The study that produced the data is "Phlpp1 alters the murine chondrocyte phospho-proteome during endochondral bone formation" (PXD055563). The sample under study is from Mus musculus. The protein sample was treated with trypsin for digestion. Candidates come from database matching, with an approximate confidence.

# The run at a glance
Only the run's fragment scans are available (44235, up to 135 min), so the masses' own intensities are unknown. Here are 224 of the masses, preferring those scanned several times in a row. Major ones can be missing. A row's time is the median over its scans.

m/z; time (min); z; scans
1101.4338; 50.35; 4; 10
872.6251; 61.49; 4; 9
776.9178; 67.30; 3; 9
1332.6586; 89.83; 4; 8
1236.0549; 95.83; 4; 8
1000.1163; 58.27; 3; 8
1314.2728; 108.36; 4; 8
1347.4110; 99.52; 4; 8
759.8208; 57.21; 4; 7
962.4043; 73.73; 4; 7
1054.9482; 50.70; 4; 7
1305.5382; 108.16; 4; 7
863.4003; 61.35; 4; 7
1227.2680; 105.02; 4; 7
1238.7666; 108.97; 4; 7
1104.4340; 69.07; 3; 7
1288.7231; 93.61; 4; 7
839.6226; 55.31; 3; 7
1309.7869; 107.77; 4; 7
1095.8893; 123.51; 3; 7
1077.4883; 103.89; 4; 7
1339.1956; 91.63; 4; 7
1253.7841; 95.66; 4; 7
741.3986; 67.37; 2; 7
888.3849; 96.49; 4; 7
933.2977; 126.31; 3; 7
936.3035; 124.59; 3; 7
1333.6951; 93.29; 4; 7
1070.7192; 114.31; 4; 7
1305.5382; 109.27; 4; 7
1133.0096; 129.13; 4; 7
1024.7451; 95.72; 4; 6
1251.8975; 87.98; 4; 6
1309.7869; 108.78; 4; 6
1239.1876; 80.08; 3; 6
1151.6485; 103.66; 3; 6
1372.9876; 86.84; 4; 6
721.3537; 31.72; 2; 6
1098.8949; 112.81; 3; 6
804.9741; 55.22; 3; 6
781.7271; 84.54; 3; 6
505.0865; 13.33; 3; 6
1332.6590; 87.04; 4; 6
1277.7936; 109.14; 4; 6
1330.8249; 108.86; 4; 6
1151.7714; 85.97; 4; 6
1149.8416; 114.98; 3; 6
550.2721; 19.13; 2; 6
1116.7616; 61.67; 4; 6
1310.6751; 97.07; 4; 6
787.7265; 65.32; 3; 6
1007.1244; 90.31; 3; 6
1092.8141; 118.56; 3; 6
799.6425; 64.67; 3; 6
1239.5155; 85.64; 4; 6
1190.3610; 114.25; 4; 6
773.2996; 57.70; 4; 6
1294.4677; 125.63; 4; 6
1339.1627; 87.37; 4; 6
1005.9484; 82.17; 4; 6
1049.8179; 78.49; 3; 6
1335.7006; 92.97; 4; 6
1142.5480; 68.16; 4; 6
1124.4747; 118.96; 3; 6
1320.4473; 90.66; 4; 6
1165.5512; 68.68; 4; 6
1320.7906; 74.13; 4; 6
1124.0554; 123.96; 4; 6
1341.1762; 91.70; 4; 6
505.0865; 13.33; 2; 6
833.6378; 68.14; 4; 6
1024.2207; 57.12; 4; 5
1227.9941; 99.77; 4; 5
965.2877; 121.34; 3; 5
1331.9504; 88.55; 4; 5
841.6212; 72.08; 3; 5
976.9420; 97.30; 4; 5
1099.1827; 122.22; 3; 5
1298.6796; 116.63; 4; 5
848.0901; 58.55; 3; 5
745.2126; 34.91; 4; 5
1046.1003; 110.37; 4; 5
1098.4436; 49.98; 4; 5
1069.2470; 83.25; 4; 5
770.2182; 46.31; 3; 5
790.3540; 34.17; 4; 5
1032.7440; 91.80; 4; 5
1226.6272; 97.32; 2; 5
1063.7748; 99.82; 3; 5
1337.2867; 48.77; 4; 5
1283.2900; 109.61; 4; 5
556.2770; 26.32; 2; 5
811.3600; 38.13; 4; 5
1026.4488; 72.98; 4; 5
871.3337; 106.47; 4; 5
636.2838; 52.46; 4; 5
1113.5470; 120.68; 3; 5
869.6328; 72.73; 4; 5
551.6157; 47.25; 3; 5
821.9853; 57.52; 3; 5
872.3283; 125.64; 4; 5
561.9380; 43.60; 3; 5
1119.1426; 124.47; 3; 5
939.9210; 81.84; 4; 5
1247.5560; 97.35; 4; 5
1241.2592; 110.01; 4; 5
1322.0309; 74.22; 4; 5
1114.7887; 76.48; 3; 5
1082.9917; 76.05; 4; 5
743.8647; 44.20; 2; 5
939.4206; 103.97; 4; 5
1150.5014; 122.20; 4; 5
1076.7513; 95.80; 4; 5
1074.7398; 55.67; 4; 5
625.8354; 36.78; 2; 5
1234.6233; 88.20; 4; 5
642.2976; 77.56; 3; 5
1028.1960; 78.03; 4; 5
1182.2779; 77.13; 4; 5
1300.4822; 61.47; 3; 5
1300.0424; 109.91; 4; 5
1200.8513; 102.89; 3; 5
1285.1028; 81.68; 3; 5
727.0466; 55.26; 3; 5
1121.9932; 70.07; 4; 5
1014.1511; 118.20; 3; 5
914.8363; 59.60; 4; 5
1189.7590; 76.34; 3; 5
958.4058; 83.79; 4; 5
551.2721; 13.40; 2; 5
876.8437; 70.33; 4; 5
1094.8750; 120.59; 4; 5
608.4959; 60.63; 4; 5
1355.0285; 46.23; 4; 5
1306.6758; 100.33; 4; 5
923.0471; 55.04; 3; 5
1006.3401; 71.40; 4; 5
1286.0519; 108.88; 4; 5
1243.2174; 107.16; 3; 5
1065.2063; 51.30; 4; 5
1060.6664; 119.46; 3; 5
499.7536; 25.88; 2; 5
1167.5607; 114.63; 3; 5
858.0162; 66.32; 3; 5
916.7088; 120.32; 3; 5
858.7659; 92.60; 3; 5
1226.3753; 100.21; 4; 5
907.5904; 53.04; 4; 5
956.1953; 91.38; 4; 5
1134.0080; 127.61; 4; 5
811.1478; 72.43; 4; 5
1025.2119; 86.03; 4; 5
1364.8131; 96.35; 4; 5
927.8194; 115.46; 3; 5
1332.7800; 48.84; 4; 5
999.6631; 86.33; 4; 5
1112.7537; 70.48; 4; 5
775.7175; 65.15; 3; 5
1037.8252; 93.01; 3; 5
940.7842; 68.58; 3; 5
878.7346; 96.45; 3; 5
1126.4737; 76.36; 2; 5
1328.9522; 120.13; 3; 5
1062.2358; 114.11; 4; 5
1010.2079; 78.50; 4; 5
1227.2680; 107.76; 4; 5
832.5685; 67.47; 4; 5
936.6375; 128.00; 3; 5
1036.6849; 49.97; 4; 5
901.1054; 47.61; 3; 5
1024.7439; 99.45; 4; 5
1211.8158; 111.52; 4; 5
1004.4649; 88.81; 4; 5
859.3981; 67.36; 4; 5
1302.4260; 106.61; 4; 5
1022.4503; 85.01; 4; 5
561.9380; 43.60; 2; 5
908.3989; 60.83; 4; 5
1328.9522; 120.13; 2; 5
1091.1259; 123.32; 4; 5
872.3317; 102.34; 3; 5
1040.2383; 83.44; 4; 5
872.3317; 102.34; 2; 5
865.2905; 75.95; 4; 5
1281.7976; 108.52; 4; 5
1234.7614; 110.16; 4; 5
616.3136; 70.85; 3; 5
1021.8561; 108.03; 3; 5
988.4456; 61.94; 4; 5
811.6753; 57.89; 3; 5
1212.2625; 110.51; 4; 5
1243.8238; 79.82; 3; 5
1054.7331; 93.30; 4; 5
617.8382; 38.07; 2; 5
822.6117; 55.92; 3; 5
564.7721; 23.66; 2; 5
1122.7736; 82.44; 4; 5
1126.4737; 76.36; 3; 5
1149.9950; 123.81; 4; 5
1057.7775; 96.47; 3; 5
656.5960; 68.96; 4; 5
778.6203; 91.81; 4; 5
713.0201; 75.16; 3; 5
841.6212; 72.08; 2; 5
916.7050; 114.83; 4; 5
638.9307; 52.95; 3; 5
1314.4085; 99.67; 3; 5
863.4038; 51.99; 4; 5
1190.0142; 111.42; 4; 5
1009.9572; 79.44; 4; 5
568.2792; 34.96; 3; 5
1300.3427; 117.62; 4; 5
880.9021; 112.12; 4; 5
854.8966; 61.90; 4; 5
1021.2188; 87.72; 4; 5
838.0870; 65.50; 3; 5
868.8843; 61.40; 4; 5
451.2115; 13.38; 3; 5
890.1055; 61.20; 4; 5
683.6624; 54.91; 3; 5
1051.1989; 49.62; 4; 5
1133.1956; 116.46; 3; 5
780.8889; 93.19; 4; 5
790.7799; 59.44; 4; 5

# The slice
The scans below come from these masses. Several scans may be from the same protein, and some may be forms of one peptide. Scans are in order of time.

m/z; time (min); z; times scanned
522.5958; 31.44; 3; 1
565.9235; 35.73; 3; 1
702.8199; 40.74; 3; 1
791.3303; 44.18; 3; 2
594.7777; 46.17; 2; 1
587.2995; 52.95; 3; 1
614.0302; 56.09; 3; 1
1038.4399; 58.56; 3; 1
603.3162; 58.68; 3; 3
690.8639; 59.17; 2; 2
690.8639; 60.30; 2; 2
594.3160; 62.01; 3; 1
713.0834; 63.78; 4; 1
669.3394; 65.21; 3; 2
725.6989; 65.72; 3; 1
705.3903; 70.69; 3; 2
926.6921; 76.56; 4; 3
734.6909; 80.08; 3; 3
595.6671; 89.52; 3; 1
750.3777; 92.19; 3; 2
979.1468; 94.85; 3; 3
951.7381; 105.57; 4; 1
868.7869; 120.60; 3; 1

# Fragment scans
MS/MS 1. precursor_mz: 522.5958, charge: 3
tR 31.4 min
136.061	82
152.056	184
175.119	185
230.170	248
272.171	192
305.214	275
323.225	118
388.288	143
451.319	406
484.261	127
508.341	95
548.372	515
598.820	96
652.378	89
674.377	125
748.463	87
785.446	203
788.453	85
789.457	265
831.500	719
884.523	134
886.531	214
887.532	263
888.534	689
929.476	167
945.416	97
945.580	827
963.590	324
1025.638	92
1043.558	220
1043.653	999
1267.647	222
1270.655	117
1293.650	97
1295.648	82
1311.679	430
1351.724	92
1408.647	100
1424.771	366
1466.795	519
Suggested sequence: unidentified

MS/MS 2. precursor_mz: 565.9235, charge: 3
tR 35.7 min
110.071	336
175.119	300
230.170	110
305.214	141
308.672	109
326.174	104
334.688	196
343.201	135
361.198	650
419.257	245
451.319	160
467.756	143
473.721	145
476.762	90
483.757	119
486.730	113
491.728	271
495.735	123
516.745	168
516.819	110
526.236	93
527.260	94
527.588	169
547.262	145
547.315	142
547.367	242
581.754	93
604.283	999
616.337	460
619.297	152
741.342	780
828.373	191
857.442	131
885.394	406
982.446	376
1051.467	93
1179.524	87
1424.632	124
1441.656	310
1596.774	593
Suggested sequence: [+304.2071]-NQS[+79.9663]PGSHGGEWR
P(correct): 99%
Protein: Starch-binding domain-containing protein 1 (Stbd1, Q8C7E7)
Peaks accounted for:
| m/z | ion |
|---|---|
| 604.28 | y5 |
| 741.34 | y6 |
| 361.20 | y2 |
| 616.34 | b3-H3PO4 |
| 885.39 | y8 |
| 982.45 | y9 |
| 110.07 | Imm-H |
| 175.12 | y1 |
| 491.73 | y9^2 |
| 419.26 | b1 |
| 828.37 | y7 |
| 619.30 | b10-H3PO4^2 |
| 547.26 | y4 |
| 547.32 | b2 |
| 305.21 | tag ion |
| 857.44 | b6-H3PO4 |
| 526.24 | y10-H3PO4^2 |
| 1051.47 | y10-H3PO4 |
| 1179.52 | y11-H3PO4 |

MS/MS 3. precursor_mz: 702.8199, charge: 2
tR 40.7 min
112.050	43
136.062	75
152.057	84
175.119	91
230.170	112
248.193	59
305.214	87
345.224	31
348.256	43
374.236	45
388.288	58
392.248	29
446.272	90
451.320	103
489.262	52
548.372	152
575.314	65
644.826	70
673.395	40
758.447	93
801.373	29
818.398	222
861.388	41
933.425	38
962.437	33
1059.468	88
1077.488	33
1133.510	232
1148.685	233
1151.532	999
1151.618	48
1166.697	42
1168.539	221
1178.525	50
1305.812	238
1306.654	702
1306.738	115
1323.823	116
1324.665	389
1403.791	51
Suggested sequence: [+304.2071]-S[+79.9663]DNEETLGR
P(correct): 90%
Protein: LIM domain and actin-binding protein 1 (Lima1, Q9ERG0)
Peaks accounted for:
| m/z | ion |
|---|---|
| 818.40 | y7 |
| 175.12 | y1 |
| 446.27 | y4 |
| 305.21 | tag ion |
| 575.31 | y5 |
| 489.26 | b2-H3PO4 |
| 861.39 | b5-H3PO4 |
| 933.43 | y8 |
| 962.44 | b6-H3PO4 |
| 345.22 | y3 |
| 801.37 | y7-NH3 |

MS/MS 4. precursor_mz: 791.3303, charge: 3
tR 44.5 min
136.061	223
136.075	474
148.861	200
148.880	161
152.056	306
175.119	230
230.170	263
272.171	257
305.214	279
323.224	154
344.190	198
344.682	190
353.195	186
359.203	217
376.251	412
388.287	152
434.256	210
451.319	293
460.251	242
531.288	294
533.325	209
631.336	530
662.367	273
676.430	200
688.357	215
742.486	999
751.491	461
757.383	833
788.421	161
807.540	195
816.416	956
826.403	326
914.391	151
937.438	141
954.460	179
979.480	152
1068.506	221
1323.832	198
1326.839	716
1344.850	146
Suggested sequence: [+304.2071]-AAS[+79.9663]DGQYENQS[+79.9663]PEATSPR
P(correct): 99%
Protein: Tensin-1 (Tns1, E9Q0S6)
Peaks accounted for:
| m/z | ion |
|---|---|
| 816.42 | b6-H3PO4 |
| 757.38 | y7 |
| 631.34 | b4-H3PO4 |
| 136.08 | Imm-Y |
| 376.25 | b1 |
| 826.40 | y8-H3PO4 |
| 531.29 | y5 |
| 305.21 | tag ion |
| 272.17 | y2 |
| 460.25 | y4 |
| 175.12 | y1 |
| 1068.51 | y10-H3PO4 |
| 359.20 | y3 |
| 688.36 | b5-H3PO4 |
| 954.46 | y9-H3PO4 |
| 979.48 | b7-H3PO4 |
| 914.39 | b6 |

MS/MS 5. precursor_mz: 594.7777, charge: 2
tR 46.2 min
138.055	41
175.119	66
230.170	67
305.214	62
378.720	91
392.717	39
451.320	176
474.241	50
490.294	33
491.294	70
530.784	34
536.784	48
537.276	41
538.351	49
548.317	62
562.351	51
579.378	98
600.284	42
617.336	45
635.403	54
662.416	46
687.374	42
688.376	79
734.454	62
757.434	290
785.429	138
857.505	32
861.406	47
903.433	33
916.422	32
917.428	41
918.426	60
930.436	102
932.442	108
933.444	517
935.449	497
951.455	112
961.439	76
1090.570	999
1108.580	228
Suggested sequence: [+304.2071]-WGS[+79.9663]QGNR
P(correct): 90%
Protein: Differentially expressed in FDCP 6 (Def6, Q8C2K1)
Peaks accounted for:
| m/z | ion |
|---|---|
| 491.29 | b1 |
| 175.12 | y1 |
| 305.21 | tag ion |
| 548.32 | b2 |
| 474.24 | y4 |
| 617.34 | b3-H3PO4 |
| 600.28 | y6-H3PO4 |

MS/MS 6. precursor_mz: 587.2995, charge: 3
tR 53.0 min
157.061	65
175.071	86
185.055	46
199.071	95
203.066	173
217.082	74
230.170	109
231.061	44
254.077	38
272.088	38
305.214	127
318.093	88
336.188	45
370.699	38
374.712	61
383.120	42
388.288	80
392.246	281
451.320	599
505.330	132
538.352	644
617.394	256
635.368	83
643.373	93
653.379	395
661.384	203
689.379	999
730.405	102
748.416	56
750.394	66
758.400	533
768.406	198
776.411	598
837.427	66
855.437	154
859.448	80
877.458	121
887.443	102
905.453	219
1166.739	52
Suggested sequence: [+304.2071]-GLDGESDEDSK[+304.2071]
P(correct): 75%
Alternatives: [+304.2071]-GLDGESEDDSK[+304.2071], 5%
The peaks leave doubt about the order of one residue pair.
Protein: Neuron navigator 3 (Nav3, A0A571BDN3), if the peptide is right
Peaks accounted for, assuming the first:
| m/z | ion |
|---|---|
| 538.35 | y2 |
| 451.32 | y1 |
| 776.41 | b5 |
| 758.40 | b5-H2O |
| 653.38 | y3 |
| 305.21 | tag ion |
| 635.37 | y3-H2O |
| 748.42 | a5 |

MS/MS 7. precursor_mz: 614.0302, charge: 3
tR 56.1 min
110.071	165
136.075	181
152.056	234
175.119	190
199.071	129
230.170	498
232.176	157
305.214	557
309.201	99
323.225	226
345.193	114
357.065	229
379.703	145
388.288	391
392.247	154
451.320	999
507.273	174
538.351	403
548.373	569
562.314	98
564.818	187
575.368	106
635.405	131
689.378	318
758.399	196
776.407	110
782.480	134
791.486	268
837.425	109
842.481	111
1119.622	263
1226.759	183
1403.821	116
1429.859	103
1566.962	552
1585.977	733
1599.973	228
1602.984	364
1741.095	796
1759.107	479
Suggested sequence: [+304.2071]-TS[+79.9663]SIK[+304.2071]SPK[+304.2071]
P(correct): 40%
Alternatives: [+304.2071]-T[+79.9663]SSIK[+304.2071]SPK[+304.2071], 35%; [+304.2071]-TSS[+79.9663]IK[+304.2071]SPK[+304.2071], 15%
Positional isomers that this scan does not fully resolve.
Protein: LIM domain and actin-binding protein 1 (Lima1, Q9ERG0)
Peaks accounted for, assuming the first:
| m/z | ion |
|---|---|
| 451.32 | y1 |
| 548.37 | y2 |
| 305.21 | tag ion |
| 635.41 | y3 |
| 309.20 | y3-H2O^2 |
| 562.31 | b3-H3PO4 |

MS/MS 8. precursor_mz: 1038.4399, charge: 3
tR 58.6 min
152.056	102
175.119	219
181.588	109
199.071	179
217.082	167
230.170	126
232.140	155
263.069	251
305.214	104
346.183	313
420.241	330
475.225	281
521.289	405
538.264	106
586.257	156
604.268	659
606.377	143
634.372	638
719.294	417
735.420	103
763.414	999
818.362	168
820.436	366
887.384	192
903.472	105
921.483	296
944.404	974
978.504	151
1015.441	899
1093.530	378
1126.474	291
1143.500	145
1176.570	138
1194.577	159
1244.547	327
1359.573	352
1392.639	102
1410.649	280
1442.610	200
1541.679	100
Suggested sequence: [+304.2071]-DTLEGTGDTSEVM[+15.9949]DTQAGS[+79.9663]VDEENGR
P(correct): 99%
Protein: Set1/Ash2 histone methyltransferase complex subunit ASH2 (Ash2l, Q91X20)
Peaks accounted for:
| m/z | ion |
|---|---|
| 763.41 | b4 |
| 944.40 | y9-H3PO4 |
| 1015.44 | y10-H3PO4 |
| 604.27 | y5 |
| 634.37 | b3 |
| 719.29 | y6 |
| 521.29 | b2 |
| 1093.53 | b8 |
| 820.44 | b5 |
| 1359.57 | y13-H3PO4 |
| 420.24 | b1 |
| 1244.55 | y12-H3PO4 |
| 346.18 | y3 |
| 921.48 | b6 |
| 475.23 | y4 |
| 1410.65 | b11 |
| 263.07 | internal M[+15.9949]D |
| 175.12 | y1 |
| 887.38 | y8-H3PO4 |
| 199.07 | internal DT-H2O |
| 818.36 | y7 |
| 217.08 | internal DT |
| 1194.58 | b9 |
| 586.26 | y5-H2O |
| 232.14 | y2 |
| 978.50 | b7 |
| 1143.50 | y11-H3PO4 |
| 606.38 | a3 |
| 1176.57 | b9-H2O |
| 903.47 | b6-H2O |
| 305.21 | tag ion |
| 735.42 | a4 |
| 1392.64 | b11-H2O |

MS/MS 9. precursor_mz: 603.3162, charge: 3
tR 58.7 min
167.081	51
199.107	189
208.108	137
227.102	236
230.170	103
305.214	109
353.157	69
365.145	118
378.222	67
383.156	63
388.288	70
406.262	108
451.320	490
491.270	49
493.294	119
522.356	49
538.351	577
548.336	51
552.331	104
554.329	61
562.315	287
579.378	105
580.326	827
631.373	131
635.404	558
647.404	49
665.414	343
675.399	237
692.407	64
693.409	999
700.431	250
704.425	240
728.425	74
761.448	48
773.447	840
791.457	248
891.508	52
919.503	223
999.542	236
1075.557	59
Suggested sequence: [+304.2071]-TSSLPESS[+79.9663]PSK[+304.2071]
P(correct): 90%
Alternatives: [+304.2071]-TSSLPES[+79.9663]SPSK[+304.2071], 10%
Positional isomers that this scan does not fully resolve.
Protein: LIM domain and actin-binding protein 1 (Lima1, Q9ERG0)
Peaks accounted for, assuming the first:
| m/z | ion |
|---|---|
| 693.41 | b4 |
| 580.33 | b3 |
| 538.35 | y2 |
| 635.40 | y3 |
| 451.32 | y1 |
| 665.41 | a4 |
| 562.32 | b3-H2O |
| 791.46 | y5-H3PO4 |
| 704.43 | y4-H3PO4 |
| 675.40 | b4-H2O |
| 227.10 | internal PE |
| 919.50 | b6 |
| 199.11 | internal PE-CO |
| 493.29 | b2 |
| 305.21 | tag ion |
| 406.26 | b1 |
| 552.33 | a3 |
| 1075.56 | b8-H3PO4 |
| 891.51 | a6 |

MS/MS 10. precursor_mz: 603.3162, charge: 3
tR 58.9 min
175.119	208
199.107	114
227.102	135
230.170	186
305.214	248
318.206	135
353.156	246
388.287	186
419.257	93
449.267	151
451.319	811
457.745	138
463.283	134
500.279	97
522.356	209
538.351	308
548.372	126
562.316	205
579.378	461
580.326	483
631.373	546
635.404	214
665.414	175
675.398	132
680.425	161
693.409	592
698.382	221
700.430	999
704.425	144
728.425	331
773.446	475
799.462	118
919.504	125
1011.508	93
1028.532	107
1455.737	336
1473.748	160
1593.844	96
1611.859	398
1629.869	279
The same precursor as scan 9 and at about the same time. Shared peaks include scan 9's b3, b4, b6, y1, y2 and y3.
Suggested sequence: [+304.2071]-TSSLPESS[+79.9663]PSK[+304.2071]
P(correct): 85%
Alternatives: [+304.2071]-TSSLPES[+79.9663]SPSK[+304.2071], 15%
Positional isomers that this scan does not fully resolve.
Protein: LIM domain and actin-binding protein 1 (Lima1, Q9ERG0)
Peaks accounted for, assuming the first:
| m/z | ion |
|---|---|
| 451.32 | y1 |
| 693.41 | b4 |
| 580.33 | b3 |
| 538.35 | y2 |
| 305.21 | tag ion |
| 635.40 | y3 |
| 562.32 | b3-H2O |
| 665.41 | a4 |
| 704.43 | y4-H3PO4 |
| 318.21 | y3^2 |
| 675.40 | b4-H2O |
| 919.50 | b6 |

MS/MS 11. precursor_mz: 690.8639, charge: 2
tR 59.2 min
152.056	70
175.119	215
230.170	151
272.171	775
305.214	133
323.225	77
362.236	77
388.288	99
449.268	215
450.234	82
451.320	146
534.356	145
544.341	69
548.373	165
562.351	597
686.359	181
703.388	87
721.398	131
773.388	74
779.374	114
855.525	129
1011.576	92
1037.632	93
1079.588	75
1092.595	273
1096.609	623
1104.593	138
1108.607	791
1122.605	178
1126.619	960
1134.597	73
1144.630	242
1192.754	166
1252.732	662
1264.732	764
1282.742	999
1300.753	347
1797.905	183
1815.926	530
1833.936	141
Suggested sequence: [+304.2071]-GSLPPVSS[+79.9663]PR
P(correct): 95%
Protein: Multiple PDZ domain protein (Mpdz, Q8VBX6)
Peaks accounted for:
| m/z | ion |
|---|---|
| 272.17 | y2 |
| 562.35 | b3 |
| 449.27 | b2 |
| 175.12 | y1 |
| 534.36 | a3 |
| 305.21 | tag ion |
| 721.40 | y7-H3PO4 |
| 855.53 | b6 |
| 1011.58 | b8-H3PO4 |
| 362.24 | b1 |
| 544.34 | b3-H2O |

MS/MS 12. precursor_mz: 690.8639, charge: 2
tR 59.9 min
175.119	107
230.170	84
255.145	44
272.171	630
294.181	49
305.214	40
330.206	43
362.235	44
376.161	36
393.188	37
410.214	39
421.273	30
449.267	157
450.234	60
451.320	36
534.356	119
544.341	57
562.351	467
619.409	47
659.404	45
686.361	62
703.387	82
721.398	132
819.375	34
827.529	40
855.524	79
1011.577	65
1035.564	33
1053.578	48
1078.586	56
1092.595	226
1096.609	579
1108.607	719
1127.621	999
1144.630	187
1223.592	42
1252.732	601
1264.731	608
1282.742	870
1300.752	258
The same precursor as scan 11. Shared peaks include scan 11's b1, b2, b3, b6, y1 and y2.
Suggested sequence: [+304.2071]-GSLPPVSS[+79.9663]PR
P(correct): 95%
Alternatives: [+304.2071]-GSLPPVS[+79.9663]SPR, 5%
Positional isomers that this scan does not fully resolve.
Protein: Multiple PDZ domain protein (Mpdz, Q8VBX6)
Peaks accounted for, assuming the first:
| m/z | ion |
|---|---|
| 272.17 | y2 |
| 562.35 | b3 |
| 449.27 | b2 |
| 721.40 | y7-H3PO4 |
| 534.36 | a3 |
| 175.12 | y1 |
| 855.52 | b6 |
| 1011.58 | b8-H3PO4 |
| 544.34 | b3-H2O |
| 294.18 | internal PPV |
| 659.40 | b4 |
| 255.15 | y2-NH3 |
| 362.24 | b1 |
| 827.53 | a6 |
| 305.21 | tag ion |
| 819.38 | y7 |
| 421.27 | a2 |

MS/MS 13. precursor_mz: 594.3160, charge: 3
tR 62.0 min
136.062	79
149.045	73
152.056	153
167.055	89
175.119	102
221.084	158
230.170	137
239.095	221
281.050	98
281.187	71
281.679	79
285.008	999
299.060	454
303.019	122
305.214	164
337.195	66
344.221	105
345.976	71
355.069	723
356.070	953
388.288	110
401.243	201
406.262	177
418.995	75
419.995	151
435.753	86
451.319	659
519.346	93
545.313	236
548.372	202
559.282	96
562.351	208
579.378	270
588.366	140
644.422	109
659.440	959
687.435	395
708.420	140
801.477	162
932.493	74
Suggested sequence: [+304.2071]-TLS[+79.9663]VNSSEQK[+304.2071]
P(correct): 99%
Protein: Differentially expressed in FDCP 6 (Def6, Q8C2K1)
Peaks accounted for:
| m/z | ion |
|---|---|
| 451.32 | y1 |
| 687.44 | b4-H3PO4 |
| 579.38 | y2 |
| 562.35 | y2-NH3 |
| 406.26 | b1 |
| 305.21 | tag ion |
| 801.48 | b5-H3PO4 |
| 588.37 | b3-H3PO4 |
| 708.42 | y3 |
| 519.35 | b2 |
| 281.68 | y2-NH3^2 |

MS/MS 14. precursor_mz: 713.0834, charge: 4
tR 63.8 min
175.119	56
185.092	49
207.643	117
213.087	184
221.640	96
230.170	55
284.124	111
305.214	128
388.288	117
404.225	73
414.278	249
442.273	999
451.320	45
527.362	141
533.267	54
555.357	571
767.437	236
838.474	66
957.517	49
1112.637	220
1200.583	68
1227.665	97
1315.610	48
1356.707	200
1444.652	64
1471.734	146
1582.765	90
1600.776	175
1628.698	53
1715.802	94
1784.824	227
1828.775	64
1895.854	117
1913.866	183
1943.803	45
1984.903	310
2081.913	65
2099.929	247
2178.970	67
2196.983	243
Suggested sequence: [+304.2071]-HLPDAES[+79.9663]DEDEDFK[+304.2071]EQTR
P(correct): 99%
Protein: Septin-2 (Septin2, P42208)
Peaks accounted for:
| m/z | ion |
|---|---|
| 442.27 | b1 |
| 555.36 | b2 |
| 1984.90 | y14-H3PO4 |
| 414.28 | a1 |
| 2099.93 | y15-H3PO4 |
| 2196.98 | y16-H3PO4 |
| 767.44 | b4 |
| 1784.82 | y12-H3PO4 |
| 1112.64 | y6 |
| 1356.71 | y8 |
| 213.09 | internal PD |
| 1913.87 | y13-H3PO4 |
| 1600.78 | y10 |
| 1471.73 | y9 |
| 527.36 | a2 |
| 305.21 | tag ion |
| 284.12 | internal PDA |
| 1227.67 | y7 |
| 221.64 | b1^2 |
| 1715.80 | y11 |
| 1582.77 | y10-H2O |
| 404.23 | y3 |
| 838.47 | b5 |
| 175.12 | y1 |
| 533.27 | y4 |
| 185.09 | internal PD-CO |

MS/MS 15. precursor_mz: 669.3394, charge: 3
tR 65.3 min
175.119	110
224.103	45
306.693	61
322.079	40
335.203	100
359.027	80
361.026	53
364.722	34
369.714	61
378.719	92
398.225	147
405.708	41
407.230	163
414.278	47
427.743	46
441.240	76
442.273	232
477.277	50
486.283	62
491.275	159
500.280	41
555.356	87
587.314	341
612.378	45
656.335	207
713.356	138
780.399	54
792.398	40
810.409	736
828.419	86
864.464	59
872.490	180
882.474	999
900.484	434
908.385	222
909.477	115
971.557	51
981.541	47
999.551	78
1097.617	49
Suggested sequence: [+304.2071]-HLGGSGSVVPGS[+79.9663]PSLDR
P(correct): 98%
Protein: Tensin-1 (Tns1, E9Q0S6)
Peaks accounted for:
| m/z | ion |
|---|---|
| 882.47 | b7-H2O |
| 810.41 | y8-H3PO4 |
| 900.48 | b7 |
| 587.31 | y5 |
| 442.27 | b1 |
| 908.39 | y8 |
| 656.34 | y6-H3PO4 |
| 872.49 | a7 |
| 407.23 | b6^2 |
| 491.28 | b8-H2O^2 |
| 398.23 | b6-H2O^2 |
| 713.36 | y7-H3PO4 |
| 909.48 | y9-H3PO4 |
| 175.12 | y1 |
| 335.20 | b4^2 |
| 378.72 | b5^2 |
| 555.36 | b2 |
| 999.55 | b8 |
| 306.69 | b3^2 |
| 369.71 | b5-H2O^2 |
| 971.56 | a8 |
| 981.54 | b8-H2O |
| 414.28 | a1 |
| 612.38 | b3 |
| 500.28 | b8^2 |
| 405.71 | y8-H3PO4^2 |
| 322.08 | internal PGS[+79.9663] |

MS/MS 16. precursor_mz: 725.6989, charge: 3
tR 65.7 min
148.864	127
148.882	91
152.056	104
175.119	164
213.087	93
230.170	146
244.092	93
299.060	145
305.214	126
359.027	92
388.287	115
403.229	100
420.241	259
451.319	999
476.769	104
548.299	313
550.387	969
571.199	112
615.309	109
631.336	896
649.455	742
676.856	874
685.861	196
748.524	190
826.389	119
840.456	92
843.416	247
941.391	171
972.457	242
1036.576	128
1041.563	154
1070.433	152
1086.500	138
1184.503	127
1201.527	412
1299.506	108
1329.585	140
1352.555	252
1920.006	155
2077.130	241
Suggested sequence: [+304.2071]-DQT[+79.9663]PDENDQVVVK[+304.2071]
P(correct): 99%
Protein: Insulin-like growth factor 2 mRNA-binding protein 3 (Igf2bp3, Q9CPN8)
Peaks accounted for:
| m/z | ion |
|---|---|
| 451.32 | y1 |
| 550.39 | y2 |
| 631.34 | b3-H3PO4 |
| 649.46 | y3 |
| 1201.53 | b8-H3PO4 |
| 548.30 | b2 |
| 420.24 | b1 |
| 843.42 | b5-H3PO4 |
| 972.46 | b6-H3PO4 |
| 748.52 | y4 |
| 941.39 | b5 |
| 1070.43 | b6 |
| 1329.59 | b9-H3PO4 |
| 1086.50 | b7-H3PO4 |
| 305.21 | tag ion |
| 571.20 | internal PDEND |
| 1299.51 | b8 |
| 213.09 | internal PD |
| 244.09 | internal EN |

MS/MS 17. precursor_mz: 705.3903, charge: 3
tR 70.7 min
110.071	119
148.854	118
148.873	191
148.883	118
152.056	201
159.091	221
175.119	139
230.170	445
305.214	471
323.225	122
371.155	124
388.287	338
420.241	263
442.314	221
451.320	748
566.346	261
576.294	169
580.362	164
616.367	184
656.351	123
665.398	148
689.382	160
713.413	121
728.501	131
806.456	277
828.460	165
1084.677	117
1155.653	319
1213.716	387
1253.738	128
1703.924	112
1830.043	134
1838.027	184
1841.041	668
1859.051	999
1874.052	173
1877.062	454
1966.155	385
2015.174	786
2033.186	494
Suggested sequence: [+304.2071]-DSS[+79.9663]LLESDK[+304.2071]K[+304.2071]
P(correct): 45%
Alternatives: [+304.2071]-DS[+79.9663]SLLESDK[+304.2071]K[+304.2071], 35%; [+304.2071]-DSSLLES[+79.9663]DK[+304.2071]K[+304.2071], 10%
Positional isomers that this scan does not fully resolve.
Protein: Nuclear valosin-containing protein-like (Nvl, Q9DBY8)
Peaks accounted for, assuming the first:
| m/z | ion |
|---|---|
| 451.32 | y1 |
| 305.21 | tag ion |
| 420.24 | b1 |
| 442.31 | y2^2 |
| 576.29 | b3-H3PO4 |
| 689.38 | b4-H3PO4 |

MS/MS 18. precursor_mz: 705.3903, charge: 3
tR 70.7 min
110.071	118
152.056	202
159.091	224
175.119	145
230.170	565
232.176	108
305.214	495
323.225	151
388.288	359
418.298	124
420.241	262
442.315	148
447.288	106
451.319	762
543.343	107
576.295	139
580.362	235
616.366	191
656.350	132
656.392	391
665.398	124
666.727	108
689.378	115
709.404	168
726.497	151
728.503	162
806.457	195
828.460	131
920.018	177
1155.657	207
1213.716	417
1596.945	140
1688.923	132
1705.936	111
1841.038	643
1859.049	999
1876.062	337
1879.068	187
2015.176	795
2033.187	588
Suggested sequence: [+304.2071]-DSS[+79.9663]LLESDK[+304.2071]K[+304.2071]
P(correct): 55%
Alternatives: [+304.2071]-DS[+79.9663]SLLESDK[+304.2071]K[+304.2071], 45%
Positional isomers that this scan does not fully resolve.
Protein: Nuclear valosin-containing protein-like (Nvl, Q9DBY8)
Peaks accounted for, assuming the first:
| m/z | ion |
|---|---|
| 451.32 | y1 |
| 305.21 | tag ion |
| 420.24 | b1 |
| 442.32 | y2^2 |
| 1596.95 | y9-H3PO4 |
| 576.30 | b3-H3PO4 |
| 689.38 | b4-H3PO4 |
| 543.34 | y4^2 |

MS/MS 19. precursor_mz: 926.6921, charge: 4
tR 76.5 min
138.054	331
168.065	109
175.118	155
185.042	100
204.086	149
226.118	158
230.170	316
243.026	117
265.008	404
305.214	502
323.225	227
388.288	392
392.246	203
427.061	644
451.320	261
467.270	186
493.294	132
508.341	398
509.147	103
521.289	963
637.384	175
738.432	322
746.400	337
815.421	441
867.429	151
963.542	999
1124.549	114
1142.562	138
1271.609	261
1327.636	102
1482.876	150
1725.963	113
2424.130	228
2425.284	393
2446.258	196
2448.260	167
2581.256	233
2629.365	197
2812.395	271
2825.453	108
Suggested sequence: [+304.2071]-SEPQS[+79.9663]PTEELS[+79.9663]EAENESK[+304.2071]PQTEGK[+304.2071]
P(correct): 95%
Protein: Sorting nexin-19 (Snx19, Q6P4T1)
Peaks accounted for:
| m/z | ion |
|---|---|
| 963.54 | y6 |
| 521.29 | b2 |
| 305.21 | tag ion |
| 815.42 | b5-H3PO4 |
| 508.34 | y2 |
| 746.40 | b4 |
| 738.43 | y4 |
| 451.32 | y1 |
| 1271.61 | b9-H3PO4 |
| 392.25 | b1 |
| 637.38 | y3 |
| 226.12 | internal PQ |
| 1482.88 | y8 |
| 1142.56 | b8-H3PO4 |
| 493.29 | a2 |
| 1725.96 | y10 |

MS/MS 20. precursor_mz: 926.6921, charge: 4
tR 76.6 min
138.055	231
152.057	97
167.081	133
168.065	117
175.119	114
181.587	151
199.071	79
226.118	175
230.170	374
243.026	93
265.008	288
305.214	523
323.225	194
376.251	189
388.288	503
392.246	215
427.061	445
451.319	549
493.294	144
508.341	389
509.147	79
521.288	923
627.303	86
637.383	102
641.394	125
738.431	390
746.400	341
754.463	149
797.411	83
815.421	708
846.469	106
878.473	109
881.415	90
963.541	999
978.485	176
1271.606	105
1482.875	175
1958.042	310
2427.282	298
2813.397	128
Same precursor as scan 19 and at about the same time. Shared peaks include scan 19's b2, b4, y1, y2, y3, y4, y6 and y8.
Suggested sequence: [+304.2071]-SEPQS[+79.9663]PTEELS[+79.9663]EAENESK[+304.2071]PQTEGK[+304.2071]
P(correct): 80%
Protein: Sorting nexin-19 (Snx19, Q6P4T1), if the peptide is right
Peaks accounted for:
| m/z | ion |
|---|---|
| 963.54 | y6 |
| 521.29 | b2 |
| 815.42 | b5-H3PO4 |
| 451.32 | y1 |
| 305.21 | tag ion |
| 738.43 | y4 |
| 508.34 | y2 |
| 746.40 | b4 |
| 392.25 | b1 |
| 226.12 | internal PQ |
| 1482.88 | y8 |
| 493.29 | a2 |
| 1271.61 | b9-H3PO4 |
| 637.38 | y3 |

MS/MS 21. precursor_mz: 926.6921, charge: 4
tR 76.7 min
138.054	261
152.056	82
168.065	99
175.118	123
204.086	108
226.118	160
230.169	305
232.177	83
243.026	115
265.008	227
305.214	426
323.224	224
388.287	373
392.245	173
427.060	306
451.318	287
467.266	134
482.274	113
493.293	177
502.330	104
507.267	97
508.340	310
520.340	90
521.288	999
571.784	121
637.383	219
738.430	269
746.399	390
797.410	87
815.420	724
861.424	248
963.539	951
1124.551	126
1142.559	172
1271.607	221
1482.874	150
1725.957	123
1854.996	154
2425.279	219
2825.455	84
The same precursor as scan 19 and at about the same time. The peaks in common include that scan's b4, y1, y2, y3, y4, y6, y8 and y10.
Suggested sequence: [+304.2071]-SEPQS[+79.9663]PTEELS[+79.9663]EAENESK[+304.2071]PQTEGK[+304.2071]
P(correct): 95%
Protein: Sorting nexin-19 (Snx19, Q6P4T1)
Peaks accounted for:
| m/z | ion |
|---|---|
| 521.29 | b2 |
| 963.54 | y6 |
| 815.42 | b5-H3PO4 |
| 305.21 | tag ion |
| 746.40 | b4 |
| 508.34 | y2 |
| 451.32 | y1 |
| 738.43 | y4 |
| 1271.61 | b9-H3PO4 |
| 637.38 | y3 |
| 493.29 | a2 |
| 392.25 | b1 |
| 1142.56 | b8-H3PO4 |
| 226.12 | internal PQ |
| 1855.00 | y11 |
| 1482.87 | y8 |
| 1725.96 | y10 |
| 482.27 | y6^2 |
| 502.33 | internal SK[+304.2071]-H2O |
| 520.34 | internal SK[+304.2071] |

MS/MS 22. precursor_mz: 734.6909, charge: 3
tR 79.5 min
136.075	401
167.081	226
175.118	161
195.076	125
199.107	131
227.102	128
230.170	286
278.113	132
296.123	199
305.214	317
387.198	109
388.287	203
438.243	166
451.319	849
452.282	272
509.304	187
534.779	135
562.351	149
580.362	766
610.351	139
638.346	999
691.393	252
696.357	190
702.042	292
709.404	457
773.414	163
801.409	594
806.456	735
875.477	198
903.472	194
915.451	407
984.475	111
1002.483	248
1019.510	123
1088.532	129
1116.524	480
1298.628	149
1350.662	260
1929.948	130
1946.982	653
Suggested sequence: [+304.2071]-FGEYNSNIS[+79.9663]PEEK[+304.2071]
P(correct): 99%
Protein: Nucleolar protein 14 (Nop14, Q8R3N1)
Peaks accounted for:
| m/z | ion |
|---|---|
| 638.35 | b3 |
| 451.32 | y1 |
| 580.36 | y2 |
| 806.46 | y4 |
| 801.41 | b4 |
| 1116.52 | b7 |
| 709.40 | y3 |
| 915.45 | b5 |
| 136.08 | Imm-Y |
| 305.21 | tag ion |
| 452.28 | b1 |
| 691.39 | y3-H2O |
| 1002.48 | b6 |
| 875.48 | y5-H3PO4 |
| 509.30 | b2 |
| 438.24 | y5-H3PO4^2 |
| 773.41 | a4 |
| 562.35 | y2-H2O |
| 1298.63 | b9-H3PO4 |
| 610.35 | a3 |
| 278.11 | internal YN |
| 199.11 | internal PE-CO |
| 1088.53 | a7 |
| 227.10 | internal PE |
| 984.48 | b6-H2O |

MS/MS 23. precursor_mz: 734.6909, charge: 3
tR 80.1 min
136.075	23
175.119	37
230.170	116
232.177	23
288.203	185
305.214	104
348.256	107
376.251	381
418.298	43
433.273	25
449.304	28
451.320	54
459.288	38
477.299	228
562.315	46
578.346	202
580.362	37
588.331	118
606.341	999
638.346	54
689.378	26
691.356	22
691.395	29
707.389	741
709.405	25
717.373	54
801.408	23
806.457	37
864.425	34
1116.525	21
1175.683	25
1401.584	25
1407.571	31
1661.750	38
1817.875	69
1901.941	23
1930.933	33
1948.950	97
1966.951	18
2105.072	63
Same precursor as scan 22. The peaks in common include scan 22's b3, b4, b7, y1, y2, y3 and y4.
Suggested sequence: [+304.2071]-FGEYNSNIS[+79.9663]PEEK[+304.2071]
P(correct): 90%
Protein: Nucleolar protein 14 (Nop14, Q8R3N1)
Peaks accounted for:
| m/z | ion |
|---|---|
| 305.21 | tag ion |
| 638.35 | b3 |
| 451.32 | y1 |
| 806.46 | y4 |
| 580.36 | y2 |
| 691.40 | y3-H2O |
| 709.41 | y3 |
| 801.41 | b4 |
| 136.08 | Imm-Y |
| 1116.53 | b7 |

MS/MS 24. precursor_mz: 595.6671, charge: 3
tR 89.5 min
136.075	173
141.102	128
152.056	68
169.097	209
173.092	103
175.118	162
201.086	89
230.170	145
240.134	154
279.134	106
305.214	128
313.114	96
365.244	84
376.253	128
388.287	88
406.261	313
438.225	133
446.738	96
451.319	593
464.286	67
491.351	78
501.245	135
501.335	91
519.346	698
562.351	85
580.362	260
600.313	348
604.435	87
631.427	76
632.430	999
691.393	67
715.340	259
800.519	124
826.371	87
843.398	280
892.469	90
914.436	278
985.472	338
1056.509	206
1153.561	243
Suggested sequence: [+304.2071]-TILPAAAQDVYYR
P(correct): 99%
Protein: Dolichyl-diphosphooligosaccharide--protein glycosyltransferase subunit 1 (Rpn1, Q91YQ5)
Peaks accounted for:
| m/z | ion |
|---|---|
| 632.43 | b3 |
| 519.35 | b2 |
| 600.31 | y4 |
| 985.47 | y8 |
| 406.26 | b1 |
| 843.40 | y6 |
| 914.44 | y7 |
| 715.34 | y5 |
| 1153.56 | y10 |
| 169.10 | internal PA |
| 1056.51 | y9 |
| 136.08 | Imm-Y |
| 175.12 | y1 |
| 240.13 | internal PAA |
| 501.25 | y3 |
| 141.10 | internal PA-CO |
| 305.21 | tag ion |
| 800.52 | b5 |
| 501.34 | b2-H2O |
| 604.44 | a3 |
| 826.37 | y6-NH3 |
| 491.35 | a2 |

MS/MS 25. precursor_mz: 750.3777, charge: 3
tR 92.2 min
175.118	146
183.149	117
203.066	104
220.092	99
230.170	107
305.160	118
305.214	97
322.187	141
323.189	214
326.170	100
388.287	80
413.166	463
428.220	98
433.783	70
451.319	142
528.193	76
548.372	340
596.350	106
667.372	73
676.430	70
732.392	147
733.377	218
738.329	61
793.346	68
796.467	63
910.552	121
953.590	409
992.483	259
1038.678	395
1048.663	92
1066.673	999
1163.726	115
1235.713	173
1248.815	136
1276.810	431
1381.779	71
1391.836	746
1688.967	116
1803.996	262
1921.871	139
Suggested sequence: [+304.2071]-K[+304.2071]ESLPLDLS[+79.9663]DDQSN
P(correct): 98%
Protein: Nuclear valosin-containing protein-like (Nvl, Q9DBY8)
Peaks accounted for:
| m/z | ion |
|---|---|
| 1066.67 | b4 |
| 1391.84 | b7 |
| 1276.81 | b6 |
| 953.59 | b3 |
| 1038.68 | a4 |
| 1804.00 | b11-H3PO4 |
| 1248.82 | a6 |
| 1688.97 | b10-H3PO4 |
| 1163.73 | b5 |
| 203.07 | y2-NH3 |
| 326.17 | internal PLD |
| 220.09 | y2 |
| 305.21 | tag ion |
| 1048.66 | b4-H2O |
| 433.78 | b2^2 |

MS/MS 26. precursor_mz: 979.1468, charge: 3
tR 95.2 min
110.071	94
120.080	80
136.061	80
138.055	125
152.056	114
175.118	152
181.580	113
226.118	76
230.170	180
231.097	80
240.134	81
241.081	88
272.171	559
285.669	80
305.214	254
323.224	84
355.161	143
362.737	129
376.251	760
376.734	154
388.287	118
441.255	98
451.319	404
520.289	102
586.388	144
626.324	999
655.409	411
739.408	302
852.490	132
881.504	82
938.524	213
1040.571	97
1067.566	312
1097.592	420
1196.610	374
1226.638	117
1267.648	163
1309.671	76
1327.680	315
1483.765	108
Suggested sequence: [+304.2071]-APLS[+79.9663]PEGEEASGVTEGTSILPQEPR
P(correct): 99%
Protein: Calcineurin-binding protein cabin-1 (Cabin1, G3X8Q1)
Peaks accounted for:
| m/z | ion |
|---|---|
| 626.32 | y5 |
| 376.25 | b1 |
| 272.17 | y2 |
| 1097.59 | y10 |
| 655.41 | b4-H3PO4 |
| 1196.61 | b9-H3PO4 |
| 1327.68 | y12 |
| 1067.57 | b8-H3PO4 |
| 739.41 | y6 |
| 305.21 | tag ion |
| 938.52 | b7-H3PO4 |
| 1267.65 | b10-H3PO4 |
| 175.12 | y1 |
| 586.39 | b3 |
| 355.16 | internal PQE |
| 852.49 | y7 |
| 1226.64 | y11 |
| 1483.77 | y14 |
| 1040.57 | y9 |
| 881.50 | b6-H3PO4 |
| 231.10 | internal TE |
| 1309.67 | y12-H2O |
| 226.12 | internal PQ |

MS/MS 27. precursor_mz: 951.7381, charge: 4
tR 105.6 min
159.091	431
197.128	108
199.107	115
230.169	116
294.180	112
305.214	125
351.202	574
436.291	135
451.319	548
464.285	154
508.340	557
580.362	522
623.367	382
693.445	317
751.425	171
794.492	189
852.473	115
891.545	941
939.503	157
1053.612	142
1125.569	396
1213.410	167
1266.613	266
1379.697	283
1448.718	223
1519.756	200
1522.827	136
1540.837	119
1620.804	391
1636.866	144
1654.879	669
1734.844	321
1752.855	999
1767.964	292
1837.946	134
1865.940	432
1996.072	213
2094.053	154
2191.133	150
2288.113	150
Suggested sequence: [+304.2071]-AQRPNS[+79.9663]LDLSATNILDGSSIQIGESTQDGK[+304.2071]
P(correct): 90%
Protein: Bone morphogenetic protein receptor type-2 (Bmpr2, O35607)
Peaks accounted for:
| m/z | ion |
|---|---|
| 1752.86 | b13 |
| 1654.88 | b13-H3PO4 |
| 508.34 | y2 |
| 451.32 | y1 |
| 1865.94 | b14 |
| 1125.57 | y8 |
| 1620.80 | b12-H2O |
| 623.37 | y3 |
| 1734.84 | b13-H2O |
| 1767.96 | b14-H3PO4 |
| 1379.70 | b9 |
| 1266.61 | b8 |
| 1448.72 | b10-H2O |
| 1996.07 | b16-H3PO4 |
| 1519.76 | b11-H2O |
| 751.43 | y4 |
| 939.50 | y6 |
| 2094.05 | b16 |
| 1053.61 | b7-H3PO4 |
| 1837.95 | a14 |
| 305.21 | tag ion |
| 1540.84 | b12-H3PO4 |
| 852.47 | y5 |

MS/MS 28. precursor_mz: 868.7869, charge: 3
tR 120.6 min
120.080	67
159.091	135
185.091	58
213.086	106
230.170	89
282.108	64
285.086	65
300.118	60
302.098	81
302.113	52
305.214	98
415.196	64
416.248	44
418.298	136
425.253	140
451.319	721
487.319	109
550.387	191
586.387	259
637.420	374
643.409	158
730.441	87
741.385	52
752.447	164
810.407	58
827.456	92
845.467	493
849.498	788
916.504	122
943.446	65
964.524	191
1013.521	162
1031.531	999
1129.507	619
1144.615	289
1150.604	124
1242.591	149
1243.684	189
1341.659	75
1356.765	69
Suggested sequence: [+304.2071]-IS[+79.9663]VGSDADLVIWDPDSVK[+304.2071]
P(correct): 99%
Protein: Dihydropyrimidinase-related protein 2 (Dpysl2, O08553)
Peaks accounted for:
| m/z | ion |
|---|---|
| 1031.53 | b8-H3PO4 |
| 849.50 | y5 |
| 451.32 | y1 |
| 1129.51 | b8 |
| 845.47 | b6-H3PO4 |
| 637.42 | y3 |
| 1144.62 | b9-H3PO4 |
| 586.39 | b3-H3PO4 |
| 550.39 | y2 |
| 964.52 | y6 |
| 1243.68 | b10-H3PO4 |
| 752.45 | y4 |
| 643.41 | b4-H3PO4 |
| 1242.59 | b9 |
| 425.25 | y5^2 |
| 418.30 | b1 |
| 159.09 | Imm-W |
| 1150.60 | y7 |
| 916.50 | b7-H3PO4 |
| 487.32 | b2-H3PO4 |
| 213.09 | internal DP |
| 305.21 | tag ion |
| 730.44 | b5-H3PO4 |
| 302.10 | internal DAD |
| 1341.66 | b10 |
| 1356.77 | b11-H3PO4 |
| 943.45 | b6 |
| 282.11 | internal PDS-H2O |
| 415.20 | internal IWD |
| 300.12 | internal PDS |
| 810.41 | b5-H2O |
| 185.09 | internal DP-CO |
| 302.11 | internal WD |
| 741.39 | b4 |
| 416.25 | y5-H2O^2 |

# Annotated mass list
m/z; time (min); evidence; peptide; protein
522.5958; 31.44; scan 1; not assigned; -
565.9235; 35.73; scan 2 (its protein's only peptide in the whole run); [+304.2071]-NQS[+79.9663]PGSHGGEWR; Stbd1 (rests on one peptide)
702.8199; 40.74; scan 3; [+304.2071]-S[+79.9663]DNEETLGR; Lima1
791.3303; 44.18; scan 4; [+304.2071]-AAS[+79.9663]DGQYENQS[+79.9663]PEATSPR; Tns1
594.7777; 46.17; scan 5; [+304.2071]-WGS[+79.9663]QGNR; Def6
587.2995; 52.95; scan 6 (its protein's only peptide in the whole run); [+304.2071]-GLDGESDEDSK[+304.2071] (uncertain); Nav3, if the peptide is right (rests on one peptide)
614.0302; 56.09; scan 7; [+304.2071]-TS[+79.9663]SIK[+304.2071]SPK[+304.2071] (site uncertain); Lima1
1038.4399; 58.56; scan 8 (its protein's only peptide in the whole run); [+304.2071]-DTLEGTGDTSEVM[+15.9949]DTQAGS[+79.9663]VDEENGR; Ash2l (rests on one peptide)
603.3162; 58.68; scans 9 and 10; [+304.2071]-TSSLPESS[+79.9663]PSK[+304.2071] (site uncertain); Lima1
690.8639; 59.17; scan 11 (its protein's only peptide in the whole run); [+304.2071]-GSLPPVSS[+79.9663]PR; Mpdz (rests on one peptide)
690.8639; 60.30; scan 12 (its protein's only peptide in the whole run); [+304.2071]-GSLPPVSS[+79.9663]PR (site uncertain); Mpdz (rests on one peptide)
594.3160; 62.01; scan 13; [+304.2071]-TLS[+79.9663]VNSSEQK[+304.2071]; Def6
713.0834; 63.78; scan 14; [+304.2071]-HLPDAES[+79.9663]DEDEDFK[+304.2071]EQTR; Septin2
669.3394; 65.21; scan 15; [+304.2071]-HLGGSGSVVPGS[+79.9663]PSLDR; Tns1
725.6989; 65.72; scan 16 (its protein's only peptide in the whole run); [+304.2071]-DQT[+79.9663]PDENDQVVVK[+304.2071]; Igf2bp3 (rests on one peptide)
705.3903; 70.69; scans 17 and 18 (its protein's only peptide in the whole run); [+304.2071]-DSS[+79.9663]LLESDK[+304.2071]K[+304.2071] (site uncertain); Nvl (rests on one peptide)
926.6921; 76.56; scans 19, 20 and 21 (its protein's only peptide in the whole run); [+304.2071]-SEPQS[+79.9663]PTEELS[+79.9663]EAENESK[+304.2071]PQTEGK[+304.2071]; Snx19 (rests on one peptide)
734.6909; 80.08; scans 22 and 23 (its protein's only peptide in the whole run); [+304.2071]-FGEYNSNIS[+79.9663]PEEK[+304.2071]; Nop14 (rests on one peptide)
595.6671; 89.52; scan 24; [+304.2071]-TILPAAAQDVYYR; Rpn1
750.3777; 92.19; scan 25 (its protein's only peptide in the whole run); [+304.2071]-K[+304.2071]ESLPLDLS[+79.9663]DDQSN; Nvl (rests on one peptide)
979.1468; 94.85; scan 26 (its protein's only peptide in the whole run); [+304.2071]-APLS[+79.9663]PEGEEASGVTEGTSILPQEPR; Cabin1 (rests on one peptide)
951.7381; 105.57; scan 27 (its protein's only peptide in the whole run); [+304.2071]-AQRPNS[+79.9663]LDLSATNILDGSSIQIGESTQDGK[+304.2071]; Bmpr2 (rests on one peptide)
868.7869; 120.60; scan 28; [+304.2071]-IS[+79.9663]VGSDADLVIWDPDSVK[+304.2071]; Dpysl2

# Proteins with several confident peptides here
- Scans 3, 7, 9 and 10: 3 peptides of LIM domain and actin-binding protein 1 (Lima1, Q9ERG0). These scans cover residues 365-375, 467-475 and 597-604 of its 753 residues.
- Scans 4 and 15: 2 peptides of Tensin-1 (Tns1, E9Q0S6). These scans cover residues 1052-1069 and 1457-1473 of its 1888 residues.
- Scans 5 and 13: 2 peptides of Differentially expressed in FDCP 6 (Def6, Q8C2K1). These scans cover residues 588-604 of its 630 residues.
- Scans 17, 18 and 25: 2 peptides of Nuclear valosin-containing protein-like (Nvl, Q9DBY8). These scans cover residues 182-195 and 208-217 of its 855 residues.